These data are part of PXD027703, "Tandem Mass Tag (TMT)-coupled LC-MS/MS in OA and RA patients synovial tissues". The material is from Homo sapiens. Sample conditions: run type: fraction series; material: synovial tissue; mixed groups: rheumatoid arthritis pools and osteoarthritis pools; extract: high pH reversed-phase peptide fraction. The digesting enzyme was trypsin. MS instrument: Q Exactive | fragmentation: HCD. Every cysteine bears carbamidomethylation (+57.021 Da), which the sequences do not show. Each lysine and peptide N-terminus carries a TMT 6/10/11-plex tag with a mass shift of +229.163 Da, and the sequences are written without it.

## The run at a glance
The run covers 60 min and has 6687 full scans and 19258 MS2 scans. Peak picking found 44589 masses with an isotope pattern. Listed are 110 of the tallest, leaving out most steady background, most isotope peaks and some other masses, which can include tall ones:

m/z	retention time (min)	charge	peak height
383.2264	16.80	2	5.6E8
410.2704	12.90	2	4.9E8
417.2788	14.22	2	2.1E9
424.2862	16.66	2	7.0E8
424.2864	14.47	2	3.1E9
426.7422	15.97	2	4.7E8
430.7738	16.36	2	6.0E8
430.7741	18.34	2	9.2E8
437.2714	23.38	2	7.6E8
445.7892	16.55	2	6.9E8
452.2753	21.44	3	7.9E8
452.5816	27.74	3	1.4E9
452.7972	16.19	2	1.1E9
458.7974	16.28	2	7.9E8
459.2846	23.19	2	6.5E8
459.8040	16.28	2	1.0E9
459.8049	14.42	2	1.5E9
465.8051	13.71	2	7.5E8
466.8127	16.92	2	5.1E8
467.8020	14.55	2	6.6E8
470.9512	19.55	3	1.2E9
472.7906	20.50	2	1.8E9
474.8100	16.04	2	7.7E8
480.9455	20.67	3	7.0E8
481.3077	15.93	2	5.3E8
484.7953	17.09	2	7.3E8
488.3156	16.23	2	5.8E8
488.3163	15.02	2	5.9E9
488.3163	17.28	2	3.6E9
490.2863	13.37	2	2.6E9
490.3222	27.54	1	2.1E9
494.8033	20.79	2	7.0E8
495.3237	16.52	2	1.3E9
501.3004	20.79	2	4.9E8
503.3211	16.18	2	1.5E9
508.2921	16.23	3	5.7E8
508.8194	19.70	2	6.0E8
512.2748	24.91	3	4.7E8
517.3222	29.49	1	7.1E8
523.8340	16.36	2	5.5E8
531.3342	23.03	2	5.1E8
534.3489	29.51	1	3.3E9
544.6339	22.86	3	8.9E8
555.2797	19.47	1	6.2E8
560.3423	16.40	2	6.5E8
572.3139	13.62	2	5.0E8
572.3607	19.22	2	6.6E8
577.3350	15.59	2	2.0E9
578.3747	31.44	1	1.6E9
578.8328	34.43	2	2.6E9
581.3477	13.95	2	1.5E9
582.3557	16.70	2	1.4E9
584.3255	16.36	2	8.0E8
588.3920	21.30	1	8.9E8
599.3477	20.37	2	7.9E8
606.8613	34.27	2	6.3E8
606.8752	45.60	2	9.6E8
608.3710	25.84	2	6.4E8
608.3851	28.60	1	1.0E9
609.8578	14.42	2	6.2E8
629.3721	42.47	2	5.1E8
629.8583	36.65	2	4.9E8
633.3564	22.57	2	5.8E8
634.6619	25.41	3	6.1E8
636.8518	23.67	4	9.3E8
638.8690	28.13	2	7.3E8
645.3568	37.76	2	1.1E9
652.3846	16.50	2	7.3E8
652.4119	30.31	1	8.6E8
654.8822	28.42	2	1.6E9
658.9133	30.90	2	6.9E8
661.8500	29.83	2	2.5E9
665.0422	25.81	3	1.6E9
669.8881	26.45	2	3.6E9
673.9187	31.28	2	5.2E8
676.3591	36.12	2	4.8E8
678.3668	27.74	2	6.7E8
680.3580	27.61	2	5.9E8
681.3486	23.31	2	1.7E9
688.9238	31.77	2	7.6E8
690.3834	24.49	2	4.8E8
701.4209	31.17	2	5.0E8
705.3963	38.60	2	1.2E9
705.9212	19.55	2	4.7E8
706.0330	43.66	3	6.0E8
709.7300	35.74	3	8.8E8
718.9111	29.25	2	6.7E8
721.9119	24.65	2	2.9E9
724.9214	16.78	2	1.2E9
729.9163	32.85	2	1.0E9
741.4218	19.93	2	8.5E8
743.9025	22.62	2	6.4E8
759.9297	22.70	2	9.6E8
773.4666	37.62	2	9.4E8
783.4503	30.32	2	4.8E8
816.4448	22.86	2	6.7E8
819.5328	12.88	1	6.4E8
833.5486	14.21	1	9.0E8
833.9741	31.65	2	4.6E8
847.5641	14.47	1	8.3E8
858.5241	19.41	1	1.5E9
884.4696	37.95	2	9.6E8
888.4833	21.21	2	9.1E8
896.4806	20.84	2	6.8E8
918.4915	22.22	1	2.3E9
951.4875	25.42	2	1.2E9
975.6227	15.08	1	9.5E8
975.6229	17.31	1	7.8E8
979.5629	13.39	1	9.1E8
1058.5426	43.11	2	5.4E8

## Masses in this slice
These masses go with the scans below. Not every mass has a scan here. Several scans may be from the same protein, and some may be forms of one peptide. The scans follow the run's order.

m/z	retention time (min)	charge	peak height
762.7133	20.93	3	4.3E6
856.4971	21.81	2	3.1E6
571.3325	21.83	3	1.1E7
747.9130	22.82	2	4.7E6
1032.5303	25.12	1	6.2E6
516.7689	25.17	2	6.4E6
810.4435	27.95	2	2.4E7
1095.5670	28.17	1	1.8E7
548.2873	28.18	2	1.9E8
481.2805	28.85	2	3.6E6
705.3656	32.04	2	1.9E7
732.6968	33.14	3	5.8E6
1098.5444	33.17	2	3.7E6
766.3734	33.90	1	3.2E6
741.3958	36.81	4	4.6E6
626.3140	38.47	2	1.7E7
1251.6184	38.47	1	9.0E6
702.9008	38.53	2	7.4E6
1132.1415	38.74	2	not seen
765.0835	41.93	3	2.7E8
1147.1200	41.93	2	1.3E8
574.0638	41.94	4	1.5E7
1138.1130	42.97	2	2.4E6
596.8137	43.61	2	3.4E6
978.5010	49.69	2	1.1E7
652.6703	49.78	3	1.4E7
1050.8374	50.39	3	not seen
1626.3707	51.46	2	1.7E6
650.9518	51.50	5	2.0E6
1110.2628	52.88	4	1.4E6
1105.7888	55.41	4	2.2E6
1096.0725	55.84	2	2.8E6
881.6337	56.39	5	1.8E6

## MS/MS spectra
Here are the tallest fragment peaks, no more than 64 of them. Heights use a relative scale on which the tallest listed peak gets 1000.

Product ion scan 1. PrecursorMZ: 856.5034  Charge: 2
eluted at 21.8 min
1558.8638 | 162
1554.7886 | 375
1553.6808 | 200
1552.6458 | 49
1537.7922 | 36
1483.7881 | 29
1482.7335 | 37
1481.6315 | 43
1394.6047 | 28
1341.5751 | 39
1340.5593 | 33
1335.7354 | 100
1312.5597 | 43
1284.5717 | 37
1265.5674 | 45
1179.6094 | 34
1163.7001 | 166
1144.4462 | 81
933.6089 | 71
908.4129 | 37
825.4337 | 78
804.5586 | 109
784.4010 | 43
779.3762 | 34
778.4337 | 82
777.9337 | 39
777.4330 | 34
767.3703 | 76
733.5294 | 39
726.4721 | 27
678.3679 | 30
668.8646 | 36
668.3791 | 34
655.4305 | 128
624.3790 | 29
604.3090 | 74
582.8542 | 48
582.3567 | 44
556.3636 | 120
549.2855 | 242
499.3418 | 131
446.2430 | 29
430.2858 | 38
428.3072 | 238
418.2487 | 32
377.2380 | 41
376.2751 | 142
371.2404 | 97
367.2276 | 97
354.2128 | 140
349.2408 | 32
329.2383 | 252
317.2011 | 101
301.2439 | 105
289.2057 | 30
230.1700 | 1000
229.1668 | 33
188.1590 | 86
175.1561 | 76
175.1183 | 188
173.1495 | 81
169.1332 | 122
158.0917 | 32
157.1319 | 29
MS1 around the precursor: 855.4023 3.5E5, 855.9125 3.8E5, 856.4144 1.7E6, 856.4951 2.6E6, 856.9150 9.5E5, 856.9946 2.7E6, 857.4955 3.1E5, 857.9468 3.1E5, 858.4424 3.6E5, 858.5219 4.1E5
Suggested sequence: FGDTEEAKK (90%)
Protein: Alpha-1-antitrypsin (SERPINA1, P01009)
Fragment matches:
376.2751,y1 +K
733.5294,y2 +K
804.5586,y3 +A
933.6089,y4 +E
1163.7001,y6 +TE
582.3567,y6++
1335.7354,y8 +GD
668.3791,y8++
377.2380,b1 +F
549.2855,b3 +GD
779.3762,b5 +TE
908.4129,b6 +E
668.8646,b8++ +AK
349.2408,a1
230.1700,intact tag
582.8542,y6++ iso1

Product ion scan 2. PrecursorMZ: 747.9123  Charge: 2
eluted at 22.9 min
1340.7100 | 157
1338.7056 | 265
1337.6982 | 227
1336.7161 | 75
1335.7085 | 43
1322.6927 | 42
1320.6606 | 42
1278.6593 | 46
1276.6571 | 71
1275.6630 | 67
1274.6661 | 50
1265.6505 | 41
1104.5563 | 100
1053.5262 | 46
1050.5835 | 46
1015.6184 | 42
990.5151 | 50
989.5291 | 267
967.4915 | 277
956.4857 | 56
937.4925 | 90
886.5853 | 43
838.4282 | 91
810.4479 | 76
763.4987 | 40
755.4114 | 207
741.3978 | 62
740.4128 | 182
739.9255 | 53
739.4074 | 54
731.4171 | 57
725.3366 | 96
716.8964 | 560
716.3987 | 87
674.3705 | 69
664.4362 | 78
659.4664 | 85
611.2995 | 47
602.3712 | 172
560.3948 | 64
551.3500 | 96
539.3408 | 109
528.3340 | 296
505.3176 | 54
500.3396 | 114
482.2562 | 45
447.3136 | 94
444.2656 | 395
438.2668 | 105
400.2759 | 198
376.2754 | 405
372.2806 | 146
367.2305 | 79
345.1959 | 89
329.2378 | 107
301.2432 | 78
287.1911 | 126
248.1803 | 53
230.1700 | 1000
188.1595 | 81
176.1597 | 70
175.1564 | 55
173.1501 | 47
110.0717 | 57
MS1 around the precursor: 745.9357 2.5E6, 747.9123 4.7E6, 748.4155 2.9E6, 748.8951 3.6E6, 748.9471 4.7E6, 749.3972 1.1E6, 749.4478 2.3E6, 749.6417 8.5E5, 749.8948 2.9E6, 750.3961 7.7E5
Suggested sequence: GLQPDSEYK (99%)
Protein: Collagen alpha-1(XIV) chain (COL14A1, Q05707)
Fragment matches:
376.2754,y1 +K
539.3408,y2 +Y
755.4114,y4 +SE
967.4915,y6 +PD
287.1911,b1 +G
400.2759,b2 +L
528.3340,b3 +Q
740.4128,b5 +PD
956.4857,b7 +SE
372.2806,a2
500.3396,a3
230.1700,intact tag

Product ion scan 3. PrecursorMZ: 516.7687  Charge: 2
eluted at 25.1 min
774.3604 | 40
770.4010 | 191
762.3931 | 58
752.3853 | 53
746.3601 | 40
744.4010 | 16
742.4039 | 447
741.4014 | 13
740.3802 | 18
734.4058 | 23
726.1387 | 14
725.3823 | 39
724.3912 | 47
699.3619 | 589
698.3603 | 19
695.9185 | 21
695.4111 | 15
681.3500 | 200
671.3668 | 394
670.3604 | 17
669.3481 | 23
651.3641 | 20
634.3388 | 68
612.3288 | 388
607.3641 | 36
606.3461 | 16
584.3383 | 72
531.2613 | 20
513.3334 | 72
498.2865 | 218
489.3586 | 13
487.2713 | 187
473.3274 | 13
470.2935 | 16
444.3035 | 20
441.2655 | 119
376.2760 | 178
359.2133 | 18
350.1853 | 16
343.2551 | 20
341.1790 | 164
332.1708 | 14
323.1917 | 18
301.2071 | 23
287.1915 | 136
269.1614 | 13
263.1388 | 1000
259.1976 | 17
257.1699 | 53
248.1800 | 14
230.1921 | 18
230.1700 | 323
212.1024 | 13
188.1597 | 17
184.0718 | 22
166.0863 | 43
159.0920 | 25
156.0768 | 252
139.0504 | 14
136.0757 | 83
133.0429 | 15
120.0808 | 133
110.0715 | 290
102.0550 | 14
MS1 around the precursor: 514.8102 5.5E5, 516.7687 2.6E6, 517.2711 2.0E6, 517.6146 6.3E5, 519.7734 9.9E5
Suggested sequence: GPGGNSAPF (99%)
Protein: Collagen alpha-1(XIV) chain (COL14A1, Q05707)
Fragment matches:
166.0863,y1 +F
263.1388,y2 +P
287.1915,b1 +G
441.2655,b3 +PG
498.2865,b4 +G
612.3288,b5 +N
699.3619,b6 +S
770.4010,b7 +A
681.3500,b6-H2O
752.3853,b7-H2O
259.1976,a1
470.2935,a4
584.3383,a5
671.3668,a6
742.4039,a7
212.1024,internal PGG
120.0808,imm F
230.1700,intact tag

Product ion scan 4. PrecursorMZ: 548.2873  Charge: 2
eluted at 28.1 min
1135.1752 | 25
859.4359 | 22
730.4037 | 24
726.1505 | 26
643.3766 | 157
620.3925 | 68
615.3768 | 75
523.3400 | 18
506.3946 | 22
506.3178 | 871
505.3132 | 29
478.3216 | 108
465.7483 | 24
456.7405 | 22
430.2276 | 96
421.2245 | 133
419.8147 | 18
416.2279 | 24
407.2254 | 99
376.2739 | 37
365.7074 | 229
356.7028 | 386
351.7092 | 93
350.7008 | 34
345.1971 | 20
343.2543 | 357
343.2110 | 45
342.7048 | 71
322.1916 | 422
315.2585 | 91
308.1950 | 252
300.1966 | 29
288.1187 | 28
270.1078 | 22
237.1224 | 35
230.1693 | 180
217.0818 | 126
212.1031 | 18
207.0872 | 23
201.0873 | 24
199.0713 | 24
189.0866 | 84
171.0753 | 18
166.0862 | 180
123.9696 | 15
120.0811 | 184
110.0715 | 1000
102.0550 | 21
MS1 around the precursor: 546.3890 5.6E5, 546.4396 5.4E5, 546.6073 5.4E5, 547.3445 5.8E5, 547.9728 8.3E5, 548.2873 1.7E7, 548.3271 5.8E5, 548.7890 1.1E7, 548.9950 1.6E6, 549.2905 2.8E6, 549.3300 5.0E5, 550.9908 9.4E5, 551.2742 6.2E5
Suggested sequence: LYHSEAF (98%)
Protein: Alpha-1-antitrypsin (SERPINA1, P01009)
Fragment matches:
166.0862,y1 +F
237.1224,y2 +A
343.2543,b1 +L
506.3178,b2 +Y
643.3766,b3 +H
730.4037,b4 +S
365.7074,b4++
430.2276,b5++ +E
465.7483,b6++ +A
356.7028,b4-H2O++
421.2245,b5-H2O++
456.7405,b6-H2O++
315.2585,a1
478.3216,a2
615.3768,a3
189.0866,internal SE-CO
199.0713,internal SE-H2O
201.0873,internal EA
217.0818,internal SE
270.1078,internal SEA-H2O
288.1187,internal SEA
102.0550,imm E
110.0715,imm H
120.0811,imm F
230.1693,intact tag

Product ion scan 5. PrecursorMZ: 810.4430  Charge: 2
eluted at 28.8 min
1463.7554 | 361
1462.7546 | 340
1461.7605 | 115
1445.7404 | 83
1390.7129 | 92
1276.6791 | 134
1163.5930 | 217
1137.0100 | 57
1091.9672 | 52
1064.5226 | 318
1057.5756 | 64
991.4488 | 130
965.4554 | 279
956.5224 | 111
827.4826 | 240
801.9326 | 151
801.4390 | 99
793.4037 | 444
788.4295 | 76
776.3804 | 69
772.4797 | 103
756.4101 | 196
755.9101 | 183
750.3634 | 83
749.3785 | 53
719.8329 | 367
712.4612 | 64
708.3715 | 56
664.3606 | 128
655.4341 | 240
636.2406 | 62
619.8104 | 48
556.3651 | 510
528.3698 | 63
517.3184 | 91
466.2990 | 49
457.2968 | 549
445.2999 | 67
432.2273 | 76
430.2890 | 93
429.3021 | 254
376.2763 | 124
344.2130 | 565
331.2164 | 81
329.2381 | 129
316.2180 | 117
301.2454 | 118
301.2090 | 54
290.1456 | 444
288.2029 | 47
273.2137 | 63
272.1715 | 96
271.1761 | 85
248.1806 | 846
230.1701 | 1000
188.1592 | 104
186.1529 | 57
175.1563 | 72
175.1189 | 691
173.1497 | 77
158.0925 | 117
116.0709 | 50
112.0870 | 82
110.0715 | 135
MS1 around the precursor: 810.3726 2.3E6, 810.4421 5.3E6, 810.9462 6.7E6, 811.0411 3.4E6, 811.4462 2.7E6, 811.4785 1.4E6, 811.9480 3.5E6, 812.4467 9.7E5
Suggested sequence: NLVVGDETTSSLR (99%)
Protein: Collagen alpha-1(XIV) chain (COL14A1, Q05707)
Fragment matches:
175.1189,y1 +R
288.2029,y2 +L
664.3606,y6
793.4037,y7 +E
965.4554,y9 +GD
1064.5226,y10 +V
1163.5930,y11 +V
1276.6791,y12 +L
344.2130,b1 +N
457.2968,b2 +L
556.3651,b3 +V
655.4341,b4 +V
712.4612,b5 +G
827.4826,b6 +D
956.5224,b7 +E
1057.5756,b8 +T
158.0925,y1-NH3
271.1761,y2-NH3
776.3804,y7-NH3
316.2180,a1
429.3021,a2
528.3698,a3
801.4390,prec-H2O++
801.9326,prec-NH3++
112.0870,imm R-NH3
230.1701,intact tag

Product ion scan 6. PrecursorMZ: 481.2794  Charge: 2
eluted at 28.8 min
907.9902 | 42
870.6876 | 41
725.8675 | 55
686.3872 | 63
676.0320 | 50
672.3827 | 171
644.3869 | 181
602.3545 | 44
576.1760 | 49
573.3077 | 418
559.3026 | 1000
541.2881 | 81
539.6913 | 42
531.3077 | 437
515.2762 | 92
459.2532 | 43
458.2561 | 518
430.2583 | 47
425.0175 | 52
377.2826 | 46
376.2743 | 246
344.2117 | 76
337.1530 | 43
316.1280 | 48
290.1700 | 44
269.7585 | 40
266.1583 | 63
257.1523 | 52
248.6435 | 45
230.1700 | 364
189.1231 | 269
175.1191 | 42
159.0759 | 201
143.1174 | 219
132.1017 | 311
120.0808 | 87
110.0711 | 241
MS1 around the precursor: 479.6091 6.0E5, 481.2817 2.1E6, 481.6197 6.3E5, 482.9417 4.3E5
Suggested sequence: GGNTLTGL (99%)
Protein: Collagen alpha-1(XIV) chain (COL14A1, Q05707)
Fragment matches:
132.1017,y1 +L
189.1231,y2 +G
290.1700,y3 +T
344.2117,b2 +GG
458.2561,b3 +N
559.3026,b4 +T
672.3827,b5 +L
541.2881,b4-H2O
430.2583,a3
531.3077,a4
644.3869,a5
159.0759,internal TG
230.1700,intact tag

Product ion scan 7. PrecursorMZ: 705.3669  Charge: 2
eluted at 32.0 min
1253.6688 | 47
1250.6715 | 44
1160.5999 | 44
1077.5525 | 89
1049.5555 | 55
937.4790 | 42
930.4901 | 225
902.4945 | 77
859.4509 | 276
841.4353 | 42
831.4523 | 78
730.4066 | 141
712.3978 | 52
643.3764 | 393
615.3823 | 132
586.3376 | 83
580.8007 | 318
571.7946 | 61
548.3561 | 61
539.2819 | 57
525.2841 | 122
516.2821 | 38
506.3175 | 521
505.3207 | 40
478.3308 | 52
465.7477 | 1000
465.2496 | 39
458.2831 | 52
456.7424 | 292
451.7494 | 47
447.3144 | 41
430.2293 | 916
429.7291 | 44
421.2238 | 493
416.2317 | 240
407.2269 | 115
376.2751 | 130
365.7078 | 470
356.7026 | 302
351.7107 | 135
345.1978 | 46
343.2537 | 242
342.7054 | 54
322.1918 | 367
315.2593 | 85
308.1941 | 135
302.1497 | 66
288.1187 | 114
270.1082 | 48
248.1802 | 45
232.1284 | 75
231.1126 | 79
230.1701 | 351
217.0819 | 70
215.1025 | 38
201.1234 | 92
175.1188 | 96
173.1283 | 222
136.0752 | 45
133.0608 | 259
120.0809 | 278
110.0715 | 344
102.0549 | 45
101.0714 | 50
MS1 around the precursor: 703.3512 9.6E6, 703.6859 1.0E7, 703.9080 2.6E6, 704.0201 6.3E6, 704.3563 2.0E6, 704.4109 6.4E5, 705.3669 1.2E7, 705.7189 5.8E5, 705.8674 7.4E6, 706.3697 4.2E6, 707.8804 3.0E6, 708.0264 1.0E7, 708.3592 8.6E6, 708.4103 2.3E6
Against scan 4, the neutral mass is about 314.16 Da heavier. The peaks in common include that scan's b1, b2, b3, b4, b5++ and b6++.
Suggested sequence: LYHSEAFTVN (99%)
Protein: Alpha-1-antitrypsin (SERPINA1, P01009)
Fragment matches:
133.0608,y1 +N
232.1284,y2 +V
343.2537,b1 +L
506.3175,b2 +Y
643.3764,b3 +H
730.4066,b4 +S
859.4509,b5 +E
430.2293,b5++
930.4901,b6 +A
465.7477,b6++
1077.5525,b7 +F
539.2819,b7++
215.1025,y2-NH3
712.3978,b4-H2O
841.4353,b5-H2O
421.2238,b5-H2O++
456.7424,b6-H2O++
1160.5999,b8-H2O
580.8007,b8-H2O++
315.2593,a1
615.3823,a3
831.4523,a5
902.4945,a6
1049.5555,a7
173.1283,internal TV-CO
201.1234,internal TV
217.0819,internal SE
270.1082,internal SEA-H2O
288.1187,internal SEA
102.0549,imm E
110.0715,imm H
120.0809,imm F
136.0752,imm Y
230.1701,intact tag

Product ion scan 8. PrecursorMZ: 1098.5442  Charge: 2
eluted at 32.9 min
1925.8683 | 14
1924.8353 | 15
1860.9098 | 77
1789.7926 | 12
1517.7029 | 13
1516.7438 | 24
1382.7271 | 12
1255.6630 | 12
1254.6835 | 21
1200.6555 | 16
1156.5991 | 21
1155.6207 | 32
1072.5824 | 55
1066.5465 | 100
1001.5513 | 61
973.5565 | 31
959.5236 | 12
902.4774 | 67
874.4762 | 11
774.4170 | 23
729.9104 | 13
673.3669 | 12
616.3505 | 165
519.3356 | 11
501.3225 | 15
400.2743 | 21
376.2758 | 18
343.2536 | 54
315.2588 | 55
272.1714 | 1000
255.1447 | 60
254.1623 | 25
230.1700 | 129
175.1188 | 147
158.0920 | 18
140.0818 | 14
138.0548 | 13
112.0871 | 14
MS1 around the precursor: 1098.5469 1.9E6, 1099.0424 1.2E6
Suggested sequence: IGTDGTQVAM(+15.99)VQFTDDPR (99%)
Protein: Collagen alpha-1(XIV) chain (COL14A1, Q05707)
Fragment matches:
175.1188,y1 +R
272.1714,y2 +P
343.2536,b1 +I
400.2743,b2 +G
501.3225,b3 +T
616.3505,b4 +D
673.3669,b5 +G
774.4170,b6 +T
902.4774,b7 +Q
1001.5513,b8 +V
1072.5824,b9 +A
158.0920,y1-NH3
254.1623,y2-H2O
255.1447,y2-NH3
1516.7438,y14-CH4SO
1155.6207,b10-CH4SO
1254.6835,b11-CH4SO
1860.9098,b16-CH4SO
315.2588,a1
874.4762,a7
973.5565,a8
1066.5465,prec-CH4SO++
112.0871,imm R-NH3
230.1700,intact tag

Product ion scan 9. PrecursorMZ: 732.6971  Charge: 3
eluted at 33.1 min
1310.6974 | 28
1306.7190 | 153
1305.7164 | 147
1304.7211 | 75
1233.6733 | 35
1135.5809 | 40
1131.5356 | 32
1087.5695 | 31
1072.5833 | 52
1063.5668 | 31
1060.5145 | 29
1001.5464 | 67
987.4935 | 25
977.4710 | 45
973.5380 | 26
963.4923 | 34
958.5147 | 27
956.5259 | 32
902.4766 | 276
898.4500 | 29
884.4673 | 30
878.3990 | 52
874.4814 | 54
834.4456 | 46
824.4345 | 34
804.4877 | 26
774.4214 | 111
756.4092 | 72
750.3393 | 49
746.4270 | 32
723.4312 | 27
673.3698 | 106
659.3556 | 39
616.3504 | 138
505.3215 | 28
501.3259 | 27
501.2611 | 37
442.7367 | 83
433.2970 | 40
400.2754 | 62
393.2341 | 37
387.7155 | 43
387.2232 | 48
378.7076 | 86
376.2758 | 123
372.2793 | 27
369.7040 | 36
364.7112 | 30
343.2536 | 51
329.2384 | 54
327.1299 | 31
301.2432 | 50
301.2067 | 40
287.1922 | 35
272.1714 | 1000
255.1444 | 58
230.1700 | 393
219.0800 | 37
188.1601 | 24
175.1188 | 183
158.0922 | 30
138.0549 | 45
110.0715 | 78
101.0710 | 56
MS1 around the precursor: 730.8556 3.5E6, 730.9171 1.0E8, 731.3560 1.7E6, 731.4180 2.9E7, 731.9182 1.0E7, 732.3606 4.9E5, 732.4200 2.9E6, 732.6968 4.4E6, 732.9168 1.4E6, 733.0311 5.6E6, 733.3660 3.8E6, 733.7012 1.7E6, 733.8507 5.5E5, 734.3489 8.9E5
Same neutral mass as scan 8, in a different charge state and at about the same time. Recurring here: that scan's b4, b5, b6, b7, b8, b9, y1 and y2.
Suggested sequence: IGTDGTQVAM(+15.99)VQFTDDPR (99%)
Protein: Collagen alpha-1(XIV) chain (COL14A1, Q05707)
Fragment matches:
175.1188,y1 +R
272.1714,y2 +P
750.3393,y6
878.3990,y7 +Q
977.4710,y8 +V
343.2536,b1 +I
400.2754,b2 +G
501.3259,b3 +T
616.3504,b4 +D
673.3698,b5 +G
774.4214,b6 +T
902.4766,b7 +Q
1001.5464,b8 +V
1072.5833,b9 +A
158.0922,y1-NH3
255.1444,y2-NH3
1131.5356,y10-CH4SO
756.4092,b6-H2O
884.4673,b7-H2O
372.2793,a2
746.4270,a6
874.4814,a7
219.0800,internal AM(+15.99)
101.0710,imm Q
230.1700,intact tag

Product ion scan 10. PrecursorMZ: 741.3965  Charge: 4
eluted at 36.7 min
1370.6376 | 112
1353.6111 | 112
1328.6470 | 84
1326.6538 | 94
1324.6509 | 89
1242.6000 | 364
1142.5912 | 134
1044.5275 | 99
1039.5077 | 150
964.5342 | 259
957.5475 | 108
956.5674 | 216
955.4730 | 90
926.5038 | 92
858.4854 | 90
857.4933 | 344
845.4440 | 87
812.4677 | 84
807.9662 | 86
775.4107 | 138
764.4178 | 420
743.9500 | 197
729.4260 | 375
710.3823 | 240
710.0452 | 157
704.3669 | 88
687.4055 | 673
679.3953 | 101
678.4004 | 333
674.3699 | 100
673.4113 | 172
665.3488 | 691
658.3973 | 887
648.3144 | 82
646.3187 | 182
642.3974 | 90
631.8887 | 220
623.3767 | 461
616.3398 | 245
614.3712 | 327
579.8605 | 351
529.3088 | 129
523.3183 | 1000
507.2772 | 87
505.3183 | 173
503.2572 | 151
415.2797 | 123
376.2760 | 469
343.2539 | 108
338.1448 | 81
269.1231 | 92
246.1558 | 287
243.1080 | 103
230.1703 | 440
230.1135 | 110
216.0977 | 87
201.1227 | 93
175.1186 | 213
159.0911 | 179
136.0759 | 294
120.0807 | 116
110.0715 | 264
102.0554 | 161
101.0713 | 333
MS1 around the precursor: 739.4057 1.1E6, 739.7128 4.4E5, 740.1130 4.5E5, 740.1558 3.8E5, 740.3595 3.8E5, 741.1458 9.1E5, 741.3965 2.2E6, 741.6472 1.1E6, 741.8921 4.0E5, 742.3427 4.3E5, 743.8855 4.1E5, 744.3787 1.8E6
Suggested sequence: LTVDEAVQ(+0.98)CDLITSSSALLVLEAQR at M+1 (50%); alternatively LTVDEAVQCDLITSSSALLVLEAQR at M+2 (15%)
Deamidation and a 13C precursor both add about 1 Da.
Protein: Dystonin (DST, Q03001), if the peptide is right
Fragment matches, assuming the first:
175.1186,y1 +R
503.2572,y4 +EAQ
616.3398,y5 +L
343.2539,b1 +L
658.3973,b4 +TVD
858.4854,b6 +EA
957.5475,b7 +V
101.0713,imm Q
102.0554,imm E
230.1703,intact tag

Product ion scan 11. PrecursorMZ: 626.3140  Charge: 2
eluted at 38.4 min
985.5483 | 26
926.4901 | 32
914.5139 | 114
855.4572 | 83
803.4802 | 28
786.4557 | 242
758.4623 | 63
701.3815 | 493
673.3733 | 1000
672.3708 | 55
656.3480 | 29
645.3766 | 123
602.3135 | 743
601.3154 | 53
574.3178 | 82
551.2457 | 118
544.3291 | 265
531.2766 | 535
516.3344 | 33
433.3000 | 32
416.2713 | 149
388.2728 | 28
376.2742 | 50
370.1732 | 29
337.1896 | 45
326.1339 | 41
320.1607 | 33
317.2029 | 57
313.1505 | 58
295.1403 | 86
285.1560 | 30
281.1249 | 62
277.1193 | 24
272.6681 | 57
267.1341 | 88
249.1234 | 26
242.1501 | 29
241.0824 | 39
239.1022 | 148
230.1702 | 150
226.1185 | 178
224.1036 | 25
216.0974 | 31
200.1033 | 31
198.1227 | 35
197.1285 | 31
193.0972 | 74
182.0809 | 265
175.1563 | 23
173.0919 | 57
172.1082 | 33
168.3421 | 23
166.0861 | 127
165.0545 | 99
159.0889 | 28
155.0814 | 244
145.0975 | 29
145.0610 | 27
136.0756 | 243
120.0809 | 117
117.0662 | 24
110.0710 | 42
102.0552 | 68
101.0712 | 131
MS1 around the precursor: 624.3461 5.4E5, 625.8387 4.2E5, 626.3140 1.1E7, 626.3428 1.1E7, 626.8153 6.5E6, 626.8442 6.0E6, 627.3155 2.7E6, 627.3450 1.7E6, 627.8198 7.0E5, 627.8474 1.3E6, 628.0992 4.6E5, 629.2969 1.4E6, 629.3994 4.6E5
Suggested sequence: WDAVPGASGY (99%)
Protein: Collagen alpha-1(XIV) chain (COL14A1, Q05707)
Fragment matches:
182.0809,y1 +Y
239.1022,y2 +G
326.1339,y3 +S
551.2457,y6 +PGA
531.2766,b2 +WD
602.3135,b3 +A
701.3815,b4 +V
855.4572,b6 +PG
926.4901,b7 +A
574.3178,a3
216.0974,internal GAS
226.1185,internal PGA
313.1505,internal PGAS
370.1732,internal PGASG
136.0756,imm Y
159.0889,imm W
230.1702,intact tag

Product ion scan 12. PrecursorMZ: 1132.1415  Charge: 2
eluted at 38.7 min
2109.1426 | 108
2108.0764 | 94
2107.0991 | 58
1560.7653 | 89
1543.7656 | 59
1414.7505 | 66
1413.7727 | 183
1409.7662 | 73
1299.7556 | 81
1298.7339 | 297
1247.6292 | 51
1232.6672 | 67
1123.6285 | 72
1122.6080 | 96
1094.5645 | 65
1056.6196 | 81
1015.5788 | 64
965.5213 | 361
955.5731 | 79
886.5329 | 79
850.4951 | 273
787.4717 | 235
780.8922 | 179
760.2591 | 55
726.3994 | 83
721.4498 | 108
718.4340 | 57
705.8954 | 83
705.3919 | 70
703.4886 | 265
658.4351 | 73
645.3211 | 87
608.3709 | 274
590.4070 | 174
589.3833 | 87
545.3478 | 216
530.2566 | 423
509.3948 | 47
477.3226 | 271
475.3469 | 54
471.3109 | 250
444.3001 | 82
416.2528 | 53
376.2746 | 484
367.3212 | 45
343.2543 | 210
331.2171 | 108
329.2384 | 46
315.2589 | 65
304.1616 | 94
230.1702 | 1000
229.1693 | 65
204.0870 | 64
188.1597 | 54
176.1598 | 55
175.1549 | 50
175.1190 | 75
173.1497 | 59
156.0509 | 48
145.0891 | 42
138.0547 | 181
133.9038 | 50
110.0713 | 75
Suggested sequence: LQHLEN(+0.98)ELTHDIITK (99%)
Protein: Alpha-1-antitrypsin (SERPINA1, P01009)
Fragment matches:
376.2746,y1 +K
477.3226,y2 +T
590.4070,y3 +I
703.4886,y4 +I
955.5731,y6 +HD
1056.6196,y7 +T
1413.7727,y10 +N(+0.98)EL
343.2543,b1 +L
471.3109,b2 +Q
608.3709,b3 +H
721.4498,b4 +L
850.4951,b5 +E
965.5213,b6 +N(+0.98)
1094.5645,b7 +E
1560.7653,b11
780.8922,b11++
1543.7656,b11-NH3
315.2589,a1
1123.6285,prec-NH3++
110.0713,imm H
230.1702,intact tag

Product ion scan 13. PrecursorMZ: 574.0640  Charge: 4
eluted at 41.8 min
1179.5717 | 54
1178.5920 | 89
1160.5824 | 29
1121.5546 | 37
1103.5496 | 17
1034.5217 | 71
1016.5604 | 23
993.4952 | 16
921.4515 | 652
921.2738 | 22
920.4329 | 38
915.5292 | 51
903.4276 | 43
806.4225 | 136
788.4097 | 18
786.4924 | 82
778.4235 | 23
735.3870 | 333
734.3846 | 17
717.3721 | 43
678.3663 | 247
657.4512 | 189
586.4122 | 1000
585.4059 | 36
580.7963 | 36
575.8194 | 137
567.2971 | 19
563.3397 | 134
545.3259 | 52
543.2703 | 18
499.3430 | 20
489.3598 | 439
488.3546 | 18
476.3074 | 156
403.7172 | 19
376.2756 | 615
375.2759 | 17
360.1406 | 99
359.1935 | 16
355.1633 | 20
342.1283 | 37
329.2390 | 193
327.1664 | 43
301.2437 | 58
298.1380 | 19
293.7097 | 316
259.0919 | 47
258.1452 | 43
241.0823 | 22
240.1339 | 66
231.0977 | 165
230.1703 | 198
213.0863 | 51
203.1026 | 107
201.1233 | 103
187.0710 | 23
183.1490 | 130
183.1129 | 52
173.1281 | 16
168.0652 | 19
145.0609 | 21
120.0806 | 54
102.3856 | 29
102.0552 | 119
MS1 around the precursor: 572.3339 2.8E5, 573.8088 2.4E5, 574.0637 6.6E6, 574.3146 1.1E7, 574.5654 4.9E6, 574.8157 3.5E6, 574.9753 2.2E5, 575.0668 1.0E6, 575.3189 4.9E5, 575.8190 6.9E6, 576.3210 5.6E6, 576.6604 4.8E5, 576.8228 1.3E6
Suggested sequence: VFSN(+0.98)GADLSGVTEEAPLK (99%)
Protein: Alpha-1-antitrypsin (SERPINA1, P01009)
Fragment matches:
376.2756,y1 +K
489.3598,y2 +L
586.4122,y3 +P
293.7097,y3++
657.4512,y4 +A
786.4924,y5 +E
915.5292,y6 +E
329.2390,b1 +V
476.3074,b2 +F
563.3397,b3 +S
678.3663,b4 +N(+0.98)
735.3870,b5 +G
806.4225,b6 +A
921.4515,b7 +D
1178.5920,b10 +LSG
545.3259,b3-H2O
717.3721,b5-H2O
788.4097,b6-H2O
1103.5496,b9-H2O
1160.5824,b10-H2O
301.2437,a1
145.0609,internal SG
173.1281,internal LS-CO
183.1129,internal LS-H2O
187.0710,internal AD
201.1233,internal LS
203.1026,internal TE-CO
213.0863,internal TE-H2O
231.0977,internal TE
240.1339,internal LSG-H2O
241.0823,internal EE-H2O
258.1452,internal LSG
259.0919,internal EE
298.1380,internal EAP
342.1283,internal TEE-H2O
360.1406,internal TEE
102.0552,imm E
120.0806,imm F
230.1703,intact tag

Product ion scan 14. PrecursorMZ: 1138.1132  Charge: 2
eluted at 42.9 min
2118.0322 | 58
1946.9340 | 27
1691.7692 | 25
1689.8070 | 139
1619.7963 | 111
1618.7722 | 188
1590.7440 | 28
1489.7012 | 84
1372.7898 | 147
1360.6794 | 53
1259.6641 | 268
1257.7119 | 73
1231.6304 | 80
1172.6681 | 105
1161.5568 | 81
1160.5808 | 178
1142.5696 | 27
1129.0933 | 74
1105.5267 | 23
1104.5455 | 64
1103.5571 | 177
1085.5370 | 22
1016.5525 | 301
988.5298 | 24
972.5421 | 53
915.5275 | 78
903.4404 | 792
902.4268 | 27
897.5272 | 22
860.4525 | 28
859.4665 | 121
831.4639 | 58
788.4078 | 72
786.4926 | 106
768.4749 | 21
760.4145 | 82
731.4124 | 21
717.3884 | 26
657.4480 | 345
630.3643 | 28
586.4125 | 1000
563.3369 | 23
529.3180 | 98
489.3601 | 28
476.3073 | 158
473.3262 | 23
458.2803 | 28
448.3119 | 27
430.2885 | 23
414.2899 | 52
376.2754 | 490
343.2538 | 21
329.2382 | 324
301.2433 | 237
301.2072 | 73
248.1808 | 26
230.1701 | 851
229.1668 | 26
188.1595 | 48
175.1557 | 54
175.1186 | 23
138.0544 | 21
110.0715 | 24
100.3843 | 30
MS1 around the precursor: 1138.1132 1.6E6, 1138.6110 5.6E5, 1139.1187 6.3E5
Relative to scan 13, this peptide measures about 18.02 Da lighter. The peaks in common include scan 13's b2, b3, y1, y2, y3, y4, y5 and y6. Moved by the same mass: that scan's b5 to 717.3884, b6 to 788.4078, b7 to 903.4404, b10 to 1160.5808.
Suggested sequence: VFSN(-17.03)GADLSGVTEEAPLK (75%)
Protein: Alpha-1-antitrypsin (SERPINA1, P01009), if the peptide is right
Fragment matches:
376.2754,y1 +K
489.3601,y2 +L
586.4125,y3 +P
657.4480,y4 +A
786.4926,y5 +E
915.5275,y6 +E
1172.6681,y9 +GVT
630.3643,y10++ +S
1372.7898,y11 +L
329.2382,b1 +V
476.3073,b2 +F
563.3369,b3 +S
717.3884,b5 +N(-17.03)G
788.4078,b6 +A
903.4404,b7 +D
1103.5571,b9 +LS
1160.5808,b10 +G
1259.6641,b11 +V
1360.6794,b12 +T
1618.7722,b14 +EE
1689.8070,b15 +A
768.4749,y5-H2O
897.5272,y6-H2O
1085.5370,b9-H2O
1142.5696,b10-H2O
301.2433,a1
448.3119,a2
760.4145,a6
1129.0933,prec-H2O++
230.1701,intact tag

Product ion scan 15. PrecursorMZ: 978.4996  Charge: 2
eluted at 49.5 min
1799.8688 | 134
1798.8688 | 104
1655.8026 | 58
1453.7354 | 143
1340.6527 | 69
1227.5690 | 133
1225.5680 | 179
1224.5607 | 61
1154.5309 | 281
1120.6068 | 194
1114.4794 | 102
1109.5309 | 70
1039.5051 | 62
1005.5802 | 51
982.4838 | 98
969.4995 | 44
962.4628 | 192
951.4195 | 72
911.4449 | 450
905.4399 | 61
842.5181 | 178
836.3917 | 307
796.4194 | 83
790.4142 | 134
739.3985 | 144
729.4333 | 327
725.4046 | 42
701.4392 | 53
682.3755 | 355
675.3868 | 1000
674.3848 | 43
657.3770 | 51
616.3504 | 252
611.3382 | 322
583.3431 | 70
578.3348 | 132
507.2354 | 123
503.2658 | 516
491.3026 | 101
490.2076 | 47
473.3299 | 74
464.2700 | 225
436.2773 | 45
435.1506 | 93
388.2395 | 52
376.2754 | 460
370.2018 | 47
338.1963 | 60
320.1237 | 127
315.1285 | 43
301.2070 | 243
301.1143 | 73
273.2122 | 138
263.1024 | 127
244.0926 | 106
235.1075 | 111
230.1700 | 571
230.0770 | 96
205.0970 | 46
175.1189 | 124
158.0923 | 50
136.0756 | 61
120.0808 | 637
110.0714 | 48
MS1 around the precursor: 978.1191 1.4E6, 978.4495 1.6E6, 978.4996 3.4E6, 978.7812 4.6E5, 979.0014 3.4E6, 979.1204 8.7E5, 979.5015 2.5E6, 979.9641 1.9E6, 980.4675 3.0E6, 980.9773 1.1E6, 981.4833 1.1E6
Suggested sequence: ASDLLLYDVTENSMR (99%)
Protein: Collagen alpha-1(XIV) chain (COL14A1, Q05707)
Fragment matches:
175.1189,y1 +R
507.2354,y4 +NSM
836.3917,y7 +VTE
951.4195,y8 +D
1114.4794,y9 +Y
1227.5690,y10 +L
1340.6527,y11 +L
1453.7354,y12 +L
1655.8026,y14 +SD
301.2070,b1 +A
388.2395,b2 +S
503.2658,b3 +D
616.3504,b4 +L
729.4333,b5 +L
842.5181,b6 +L
1005.5802,b7 +Y
1120.6068,b8 +D
158.0923,y1-NH3
490.2076,y4-NH3
273.2122,a1
701.4392,a5
969.4995,prec-H2O++
136.0756,imm Y
230.1700,intact tag

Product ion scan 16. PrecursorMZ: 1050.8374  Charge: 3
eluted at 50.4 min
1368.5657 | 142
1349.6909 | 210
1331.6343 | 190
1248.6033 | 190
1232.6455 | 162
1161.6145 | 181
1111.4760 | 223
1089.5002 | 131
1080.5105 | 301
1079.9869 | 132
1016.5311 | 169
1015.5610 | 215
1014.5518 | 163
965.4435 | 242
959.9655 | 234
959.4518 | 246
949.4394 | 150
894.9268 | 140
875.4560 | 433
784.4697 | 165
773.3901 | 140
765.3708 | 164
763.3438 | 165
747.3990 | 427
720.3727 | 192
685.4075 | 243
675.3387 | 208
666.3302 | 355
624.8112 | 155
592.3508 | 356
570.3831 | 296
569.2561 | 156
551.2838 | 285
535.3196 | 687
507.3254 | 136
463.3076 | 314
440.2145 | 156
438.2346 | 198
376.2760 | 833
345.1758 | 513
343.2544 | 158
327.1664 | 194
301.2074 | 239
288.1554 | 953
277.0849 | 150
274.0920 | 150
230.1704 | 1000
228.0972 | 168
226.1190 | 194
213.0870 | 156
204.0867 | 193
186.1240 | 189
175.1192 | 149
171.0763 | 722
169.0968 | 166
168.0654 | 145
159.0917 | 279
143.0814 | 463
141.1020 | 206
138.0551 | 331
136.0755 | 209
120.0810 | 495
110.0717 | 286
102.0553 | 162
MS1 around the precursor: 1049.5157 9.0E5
Suggested sequence: APHPDQPEFTPVQDELEAM(+15.99)ELWGP(+15.99)GV (65%); alternatively APHPDQPEFTPVQDELEAMELW(+15.99)GP(+15.99)GV (5%)
The doubt is over which residue is modified.
Protein: Collagen alpha-1(XIV) chain (COL14A1, Q05707), if the peptide is right
Fragment matches, assuming the first:
288.1554,y3 +P(+15.99)GV
345.1758,y4 +G
773.3901,y7 +ELW
301.2074,b1 +A
535.3196,b3 +PH
747.3990,b5 +PD
875.4560,b6 +Q
438.2346,b6++
551.2838,b8++ +PE
1248.6033,b9 +F
624.8112,b9++
1349.6909,b10 +T
675.3387,b10++
894.9268,b14++
959.4518,b15++ +E
1080.5105,b17++ +LE
327.1664,y4-H2O
1331.6343,b10-H2O
666.3302,b10-H2O++
507.3254,a3
143.0814,internal GP(+15.99)-CO
171.0763,internal GP(+15.99)
213.0870,internal PD
226.1190,internal QP
228.0972,internal GP(+15.99)G
277.0849,internal M(+15.99)E
440.2145,internal PVQD
569.2561,internal PVQDE
102.0553,imm E
110.0717,imm H
120.0810,imm F
159.0917,imm W
230.1704,intact tag

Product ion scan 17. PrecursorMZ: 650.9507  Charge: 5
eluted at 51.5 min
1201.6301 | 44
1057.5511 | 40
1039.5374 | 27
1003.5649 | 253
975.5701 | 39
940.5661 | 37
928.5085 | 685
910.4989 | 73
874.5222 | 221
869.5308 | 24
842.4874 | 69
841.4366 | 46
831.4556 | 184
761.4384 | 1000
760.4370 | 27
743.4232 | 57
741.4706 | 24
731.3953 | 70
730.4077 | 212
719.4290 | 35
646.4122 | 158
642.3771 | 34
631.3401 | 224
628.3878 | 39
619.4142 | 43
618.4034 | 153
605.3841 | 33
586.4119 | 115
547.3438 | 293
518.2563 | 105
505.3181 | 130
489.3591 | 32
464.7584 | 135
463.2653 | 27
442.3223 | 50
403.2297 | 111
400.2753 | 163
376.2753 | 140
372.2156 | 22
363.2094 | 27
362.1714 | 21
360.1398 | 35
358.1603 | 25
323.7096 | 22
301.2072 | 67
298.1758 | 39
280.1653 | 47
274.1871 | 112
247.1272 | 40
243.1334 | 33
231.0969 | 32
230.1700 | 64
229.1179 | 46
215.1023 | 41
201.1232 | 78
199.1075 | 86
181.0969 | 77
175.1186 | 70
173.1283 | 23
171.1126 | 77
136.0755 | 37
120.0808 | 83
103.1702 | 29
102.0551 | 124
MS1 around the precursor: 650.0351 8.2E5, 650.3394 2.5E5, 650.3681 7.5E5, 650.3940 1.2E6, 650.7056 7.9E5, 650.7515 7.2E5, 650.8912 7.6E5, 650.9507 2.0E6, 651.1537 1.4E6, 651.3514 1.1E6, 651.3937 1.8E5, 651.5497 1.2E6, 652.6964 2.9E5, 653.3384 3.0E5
Suggested sequence: IVYNNADGTEINEVEVDPITTFPLK at M+1 (50%); alternatively IVYNNADGTEIN(+0.98)EVEVDPITTFPLK (10%); alternatively IVYNN(+0.98)ADGTEINEVEVDPITTFPLK (5%)
Deamidation and a 13C precursor both add about 1 Da.
Protein: Collagen alpha-1(XIV) chain (COL14A1, Q05707), if the peptide is right
Fragment matches, assuming the first:
376.2753,y1 +K
489.3591,y2 +L
586.4119,y3 +P
442.3223,b2 +IV
605.3841,b3 +Y
719.4290,b4 +N
102.0551,imm E
120.0808,imm F
136.0755,imm Y
230.1700,intact tag

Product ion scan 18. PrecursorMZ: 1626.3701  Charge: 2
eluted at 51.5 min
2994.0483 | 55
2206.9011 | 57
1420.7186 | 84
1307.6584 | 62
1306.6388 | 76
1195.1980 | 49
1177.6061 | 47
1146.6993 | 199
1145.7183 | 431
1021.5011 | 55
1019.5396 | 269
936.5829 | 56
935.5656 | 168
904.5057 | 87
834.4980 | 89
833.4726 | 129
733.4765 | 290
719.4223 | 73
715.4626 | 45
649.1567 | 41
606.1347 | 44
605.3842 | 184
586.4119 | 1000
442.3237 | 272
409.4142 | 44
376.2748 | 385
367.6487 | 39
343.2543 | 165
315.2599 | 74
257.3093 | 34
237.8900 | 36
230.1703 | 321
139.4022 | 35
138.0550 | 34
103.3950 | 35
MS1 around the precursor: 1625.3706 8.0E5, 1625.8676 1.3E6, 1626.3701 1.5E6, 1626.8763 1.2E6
Suggested sequence: IVYNNADGTEINEVEVDPITTFPLK at M+2 (95%)
Protein: Collagen alpha-1(XIV) chain (COL14A1, Q05707)
Fragment matches:
376.2748,y1 +K
586.4119,y3 +PL
733.4765,y4 +F
935.5656,y6 +TT
1145.7183,y8 +PI
343.2543,b1 +I
442.3237,b2 +V
605.3842,b3 +Y
719.4223,b4 +N
833.4726,b5 +N
904.5057,b6 +A
1019.5396,b7 +D
1177.6061,b9 +GT
1306.6388,b10 +E
315.2599,a1
230.1703,intact tag

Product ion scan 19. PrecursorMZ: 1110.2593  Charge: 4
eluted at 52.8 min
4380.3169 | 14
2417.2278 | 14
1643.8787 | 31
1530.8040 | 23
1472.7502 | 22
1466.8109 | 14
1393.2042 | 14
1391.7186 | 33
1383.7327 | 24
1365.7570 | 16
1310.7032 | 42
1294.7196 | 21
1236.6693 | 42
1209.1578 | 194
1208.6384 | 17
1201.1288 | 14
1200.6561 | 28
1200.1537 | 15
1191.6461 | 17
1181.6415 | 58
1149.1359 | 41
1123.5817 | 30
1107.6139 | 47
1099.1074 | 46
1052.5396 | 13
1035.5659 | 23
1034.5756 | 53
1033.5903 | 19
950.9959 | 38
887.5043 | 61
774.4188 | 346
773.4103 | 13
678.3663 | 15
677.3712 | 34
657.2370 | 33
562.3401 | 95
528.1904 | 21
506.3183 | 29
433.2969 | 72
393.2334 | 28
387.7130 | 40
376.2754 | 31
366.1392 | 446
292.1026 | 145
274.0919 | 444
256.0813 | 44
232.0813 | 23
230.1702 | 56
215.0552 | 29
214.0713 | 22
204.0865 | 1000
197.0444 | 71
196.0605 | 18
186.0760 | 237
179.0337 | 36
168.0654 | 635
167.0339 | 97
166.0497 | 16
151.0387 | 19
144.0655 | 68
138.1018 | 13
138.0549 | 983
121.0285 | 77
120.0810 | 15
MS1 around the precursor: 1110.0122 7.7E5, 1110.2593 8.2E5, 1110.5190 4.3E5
Suggested sequence: YLGNATAIFFLPDEGK plus an N-glycan near 2223 Da; its composition is open, taking the precursor as the M+1 isotope peak (90%)
Protein: Alpha-1-antitrypsin (SERPINA1, P01009)
Fragment matches:
376.2754,y1 +K
433.2969,y2 +G
562.3401,y3 +E
774.4188,y5 +PD
387.7130,y5++
887.5043,y6 +L
1034.5756,y7 +F
1181.6415,y8 +F
1294.7196,y9 +I
1365.7570,y10 +A
1466.8109,y11 +T
393.2334,b1 +Y
506.3183,b2 +L
1033.5903,b8
1310.7032,b10-NH3
138.0549,HexNAc fragment
144.0655,HexNAc fragment
168.0654,HexNAc-2H2O
186.0760,HexNAc-H2O
204.0865,HexNAc
366.1392,HexHexNAc
528.1904,Hex2HexNAc
1107.6139,Y0++
1209.1578,Y1++
1383.7327,Y2+Fuc++
1391.7186,Y3++
1472.7502,Y4++
120.0810,imm F
230.1702,intact tag

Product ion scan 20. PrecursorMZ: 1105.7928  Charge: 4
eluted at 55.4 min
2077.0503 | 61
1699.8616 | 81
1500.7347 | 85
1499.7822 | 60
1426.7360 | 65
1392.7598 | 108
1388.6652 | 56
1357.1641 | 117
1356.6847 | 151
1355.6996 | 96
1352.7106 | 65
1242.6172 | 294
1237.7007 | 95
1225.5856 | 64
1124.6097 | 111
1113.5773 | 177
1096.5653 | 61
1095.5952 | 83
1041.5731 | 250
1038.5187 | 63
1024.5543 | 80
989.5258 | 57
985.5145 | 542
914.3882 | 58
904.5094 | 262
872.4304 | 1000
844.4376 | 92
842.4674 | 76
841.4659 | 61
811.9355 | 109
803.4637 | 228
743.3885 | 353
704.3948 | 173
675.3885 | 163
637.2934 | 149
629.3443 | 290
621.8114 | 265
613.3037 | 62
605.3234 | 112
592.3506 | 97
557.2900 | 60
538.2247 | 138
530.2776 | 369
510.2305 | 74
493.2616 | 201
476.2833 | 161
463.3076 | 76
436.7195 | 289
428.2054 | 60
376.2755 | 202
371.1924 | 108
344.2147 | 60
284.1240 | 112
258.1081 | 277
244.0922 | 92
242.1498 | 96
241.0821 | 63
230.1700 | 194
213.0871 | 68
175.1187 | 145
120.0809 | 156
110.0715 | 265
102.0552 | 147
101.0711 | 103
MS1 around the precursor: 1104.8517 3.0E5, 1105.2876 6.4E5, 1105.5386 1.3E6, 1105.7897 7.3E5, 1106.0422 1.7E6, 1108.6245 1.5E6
Suggested sequence: NADVNELQEIASEPDSTHVYNVAEFDLM(+15.99)HTVVESLTR at M+2 (70%); alternatively NADVNELQEIASEP(+15.99)DSTHVYNVAEFDLMHTVVESLTR at M+2 (25%)
The doubt is over which residue is modified.
Protein: Collagen alpha-1(XIV) chain (COL14A1, Q05707)
Fragment matches, assuming the first:
175.1187,y1 +R
476.2833,y4 +SLT
605.3234,y5 +E
704.3948,y6 +V
803.4637,y7 +V
904.5094,y8 +T
1041.5731,y9 +H
1388.6652,y24++
344.2147,b1 +N
530.2776,b3 +AD
629.3443,b4 +V
743.3885,b5 +N
872.4304,b6 +E
985.5145,b7 +L
1113.5773,b8 +Q
1242.6172,b9 +E
1355.6996,b10 +I
1426.7360,b11 +A
1124.6097,y10-CH4SO
1352.7106,y12-CH4SO
1499.7822,y13-CH4SO
1699.8616,y15-CH4SO
1225.5856,b9-NH3
844.4376,a6
213.0871,internal PD
242.1498,internal LQ
244.0922,internal NE
258.1081,internal QE
371.1924,internal ELQ
538.2247,internal PDSTH
637.2934,internal PDSTHV
101.0711,imm Q
102.0552,imm E
110.0715,imm H
120.0809,imm F
230.1700,intact tag

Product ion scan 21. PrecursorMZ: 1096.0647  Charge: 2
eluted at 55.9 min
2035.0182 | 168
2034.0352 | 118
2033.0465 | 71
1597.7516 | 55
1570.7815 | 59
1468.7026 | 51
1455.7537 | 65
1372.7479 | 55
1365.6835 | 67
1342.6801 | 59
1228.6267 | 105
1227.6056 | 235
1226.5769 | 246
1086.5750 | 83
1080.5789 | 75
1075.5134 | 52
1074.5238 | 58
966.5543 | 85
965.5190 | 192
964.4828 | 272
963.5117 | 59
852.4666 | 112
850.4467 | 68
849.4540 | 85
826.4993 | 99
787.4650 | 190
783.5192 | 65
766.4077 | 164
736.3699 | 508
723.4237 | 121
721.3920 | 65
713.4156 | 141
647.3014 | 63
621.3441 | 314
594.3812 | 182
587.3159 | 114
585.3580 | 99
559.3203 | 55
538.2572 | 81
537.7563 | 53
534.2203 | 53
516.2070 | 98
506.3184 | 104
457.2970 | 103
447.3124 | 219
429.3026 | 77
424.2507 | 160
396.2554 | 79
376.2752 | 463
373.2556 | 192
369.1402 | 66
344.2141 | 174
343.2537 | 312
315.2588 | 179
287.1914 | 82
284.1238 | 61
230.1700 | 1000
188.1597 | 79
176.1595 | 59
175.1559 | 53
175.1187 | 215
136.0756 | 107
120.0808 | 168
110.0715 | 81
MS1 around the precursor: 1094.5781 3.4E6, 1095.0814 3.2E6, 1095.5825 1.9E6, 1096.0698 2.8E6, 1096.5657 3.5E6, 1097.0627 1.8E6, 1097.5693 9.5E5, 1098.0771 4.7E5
Suggested sequence: LYDDIDFDIEEFAK (99%)
Protein: Cytosolic non-specific dipeptidase (CNDP2, Q96KP4)
Fragment matches:
376.2752,y1 +K
447.3124,y2 +A
594.3812,y3 +F
723.4237,y4 +E
852.4666,y5 +E
1080.5789,y7 +DI
1342.6801,y9 +DF
1455.7537,y10 +I
1570.7815,y11 +D
343.2537,b1 +L
506.3184,b2 +Y
621.3441,b3 +D
736.3699,b4 +D
849.4540,b5 +I
964.4828,b6 +D
1226.5769,b8 +FD
1468.7026,b10 +IE
1597.7516,b11 +E
429.3026,y2-H2O
315.2588,a1
120.0808,imm F
136.0756,imm Y
230.1700,intact tag

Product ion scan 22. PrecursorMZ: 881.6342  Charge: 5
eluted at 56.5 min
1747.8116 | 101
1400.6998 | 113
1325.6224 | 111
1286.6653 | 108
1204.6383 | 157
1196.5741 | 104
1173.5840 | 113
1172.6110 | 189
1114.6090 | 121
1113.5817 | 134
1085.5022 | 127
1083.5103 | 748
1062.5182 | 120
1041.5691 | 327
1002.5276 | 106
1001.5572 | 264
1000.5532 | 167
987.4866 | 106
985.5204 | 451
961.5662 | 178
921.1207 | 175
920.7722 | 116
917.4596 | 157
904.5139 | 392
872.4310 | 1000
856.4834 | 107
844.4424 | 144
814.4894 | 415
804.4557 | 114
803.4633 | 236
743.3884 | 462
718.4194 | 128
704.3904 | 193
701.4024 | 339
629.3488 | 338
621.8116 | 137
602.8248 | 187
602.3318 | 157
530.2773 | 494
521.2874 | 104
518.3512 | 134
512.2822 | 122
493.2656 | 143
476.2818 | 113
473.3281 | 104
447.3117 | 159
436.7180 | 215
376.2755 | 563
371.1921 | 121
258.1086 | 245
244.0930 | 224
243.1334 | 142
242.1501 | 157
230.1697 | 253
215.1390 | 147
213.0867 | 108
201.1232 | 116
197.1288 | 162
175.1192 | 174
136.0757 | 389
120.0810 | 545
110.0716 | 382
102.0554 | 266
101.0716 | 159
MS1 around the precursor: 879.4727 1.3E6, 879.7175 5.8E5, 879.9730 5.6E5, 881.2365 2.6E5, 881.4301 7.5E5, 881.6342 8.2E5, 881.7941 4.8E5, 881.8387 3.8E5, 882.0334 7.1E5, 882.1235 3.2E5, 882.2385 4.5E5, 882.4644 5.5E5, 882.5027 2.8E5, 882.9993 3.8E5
Suggested sequence: NADVNELQEIASEPDSTHVYNVAEFDLMHTVVESLTR at M+2 (90%)
Protein: Collagen alpha-1(XIV) chain (COL14A1, Q05707)
Fragment matches:
175.1192,y1 +R
476.2818,y4 +SLT
704.3904,y6 +VE
803.4633,y7 +V
904.5139,y8 +T
1041.5691,y9 +H
521.2874,y9++
1172.6110,y10 +M
1062.5182,y18++
920.7722,y24+++
530.2773,b3 +NAD
629.3488,b4 +V
743.3884,b5 +N
872.4310,b6 +E
985.5204,b7 +L
1113.5817,b8 +Q
512.2822,y9-H2O++
844.4424,a6
197.1288,internal LT-H2O
201.1232,internal TV
213.0867,internal PD
215.1390,internal LT
242.1501,internal LQ
243.1334,internal EL
244.0930,internal NE
258.1086,internal QE
371.1921,internal ELQ
101.0716,imm Q
102.0554,imm E
110.0716,imm H
120.0810,imm F
136.0757,imm Y
230.1697,intact tag

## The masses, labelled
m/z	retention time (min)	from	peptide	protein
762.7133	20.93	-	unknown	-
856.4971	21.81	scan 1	FGDTEEAKK	SERPINA1
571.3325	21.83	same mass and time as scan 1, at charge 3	FGDTEEAKK	SERPINA1
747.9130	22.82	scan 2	GLQPDSEYK	COL14A1
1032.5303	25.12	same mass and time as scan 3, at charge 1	GPGGNSAPF	COL14A1
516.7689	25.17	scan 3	GPGGNSAPF	COL14A1
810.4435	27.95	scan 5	NLVVGDETTSSLR	COL14A1
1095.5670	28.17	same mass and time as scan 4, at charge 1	LYHSEAF	SERPINA1
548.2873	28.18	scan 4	LYHSEAF	SERPINA1
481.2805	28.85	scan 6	GGNTLTGL	COL14A1
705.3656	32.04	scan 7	LYHSEAFTVN	SERPINA1
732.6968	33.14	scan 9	IGTDGTQVAM(+15.99)VQFTDDPR	COL14A1
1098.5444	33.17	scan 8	IGTDGTQVAM(+15.99)VQFTDDPR	COL14A1
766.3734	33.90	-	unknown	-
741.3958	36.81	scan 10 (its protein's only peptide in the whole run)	LTVDEAVQ(+0.98)CDLITSSSALLVLEAQR at M+1 (uncertain)	DST, if the peptide is right (rests on one peptide)
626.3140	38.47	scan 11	WDAVPGASGY	COL14A1
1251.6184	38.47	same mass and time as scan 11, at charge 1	WDAVPGASGY	COL14A1
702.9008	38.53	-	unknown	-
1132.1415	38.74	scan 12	LQHLEN(+0.98)ELTHDIITK	SERPINA1
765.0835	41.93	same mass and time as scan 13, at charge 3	VFSN(+0.98)GADLSGVTEEAPLK	SERPINA1
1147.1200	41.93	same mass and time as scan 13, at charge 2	VFSN(+0.98)GADLSGVTEEAPLK	SERPINA1
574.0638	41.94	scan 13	VFSN(+0.98)GADLSGVTEEAPLK	SERPINA1
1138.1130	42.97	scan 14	VFSN(-17.03)GADLSGVTEEAPLK (uncertain)	SERPINA1, if the peptide is right
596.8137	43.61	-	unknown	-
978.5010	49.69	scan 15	ASDLLLYDVTENSMR	COL14A1
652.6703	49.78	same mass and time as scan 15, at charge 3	ASDLLLYDVTENSMR	COL14A1
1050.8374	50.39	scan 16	APHPDQPEFTPVQDELEAM(+15.99)ELWGP(+15.99)GV (uncertain)	COL14A1, if the peptide is right
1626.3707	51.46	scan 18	IVYNNADGTEINEVEVDPITTFPLK at M+2	COL14A1
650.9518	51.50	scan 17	IVYNNADGTEINEVEVDPITTFPLK at M+1 (only a guess)	COL14A1, if the peptide is right
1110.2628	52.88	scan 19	YLGNATAIFFLPDEGK carrying about 2223 Da of N-glycan of unsettled composition, taking the precursor as the M+1 isotope peak	SERPINA1
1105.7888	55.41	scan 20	NADVNELQEIASEPDSTHVYNVAEFDLM(+15.99)HTVVESLTR at M+2 (site uncertain)	COL14A1
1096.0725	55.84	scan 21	LYDDIDFDIEEFAK	CNDP2
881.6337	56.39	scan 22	NADVNELQEIASEPDSTHVYNVAEFDLMHTVVESLTR at M+2	COL14A1

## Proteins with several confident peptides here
- Scans 1, 4, 7, 12, 13 and 19: 6 peptides of Alpha-1-antitrypsin (SERPINA1, P01009). These scans cover residues 161-179, 268-298 and 335-352 of its 418 residues. Scan 14 may belong here too.
- Scans 2, 3, 5, 6, 8, 9, 11, 15, 18, 20 and 22: 9 peptides of Collagen alpha-1(XIV) chain (COL14A1, Q05707). These scans cover residues 232-239, 296-332, 446-460, 463-472, 567-591, 740-752, 976-984, 1065-1082 and 1405-1413 of its 1796 residues. Scans 16 and 17 may belong here too.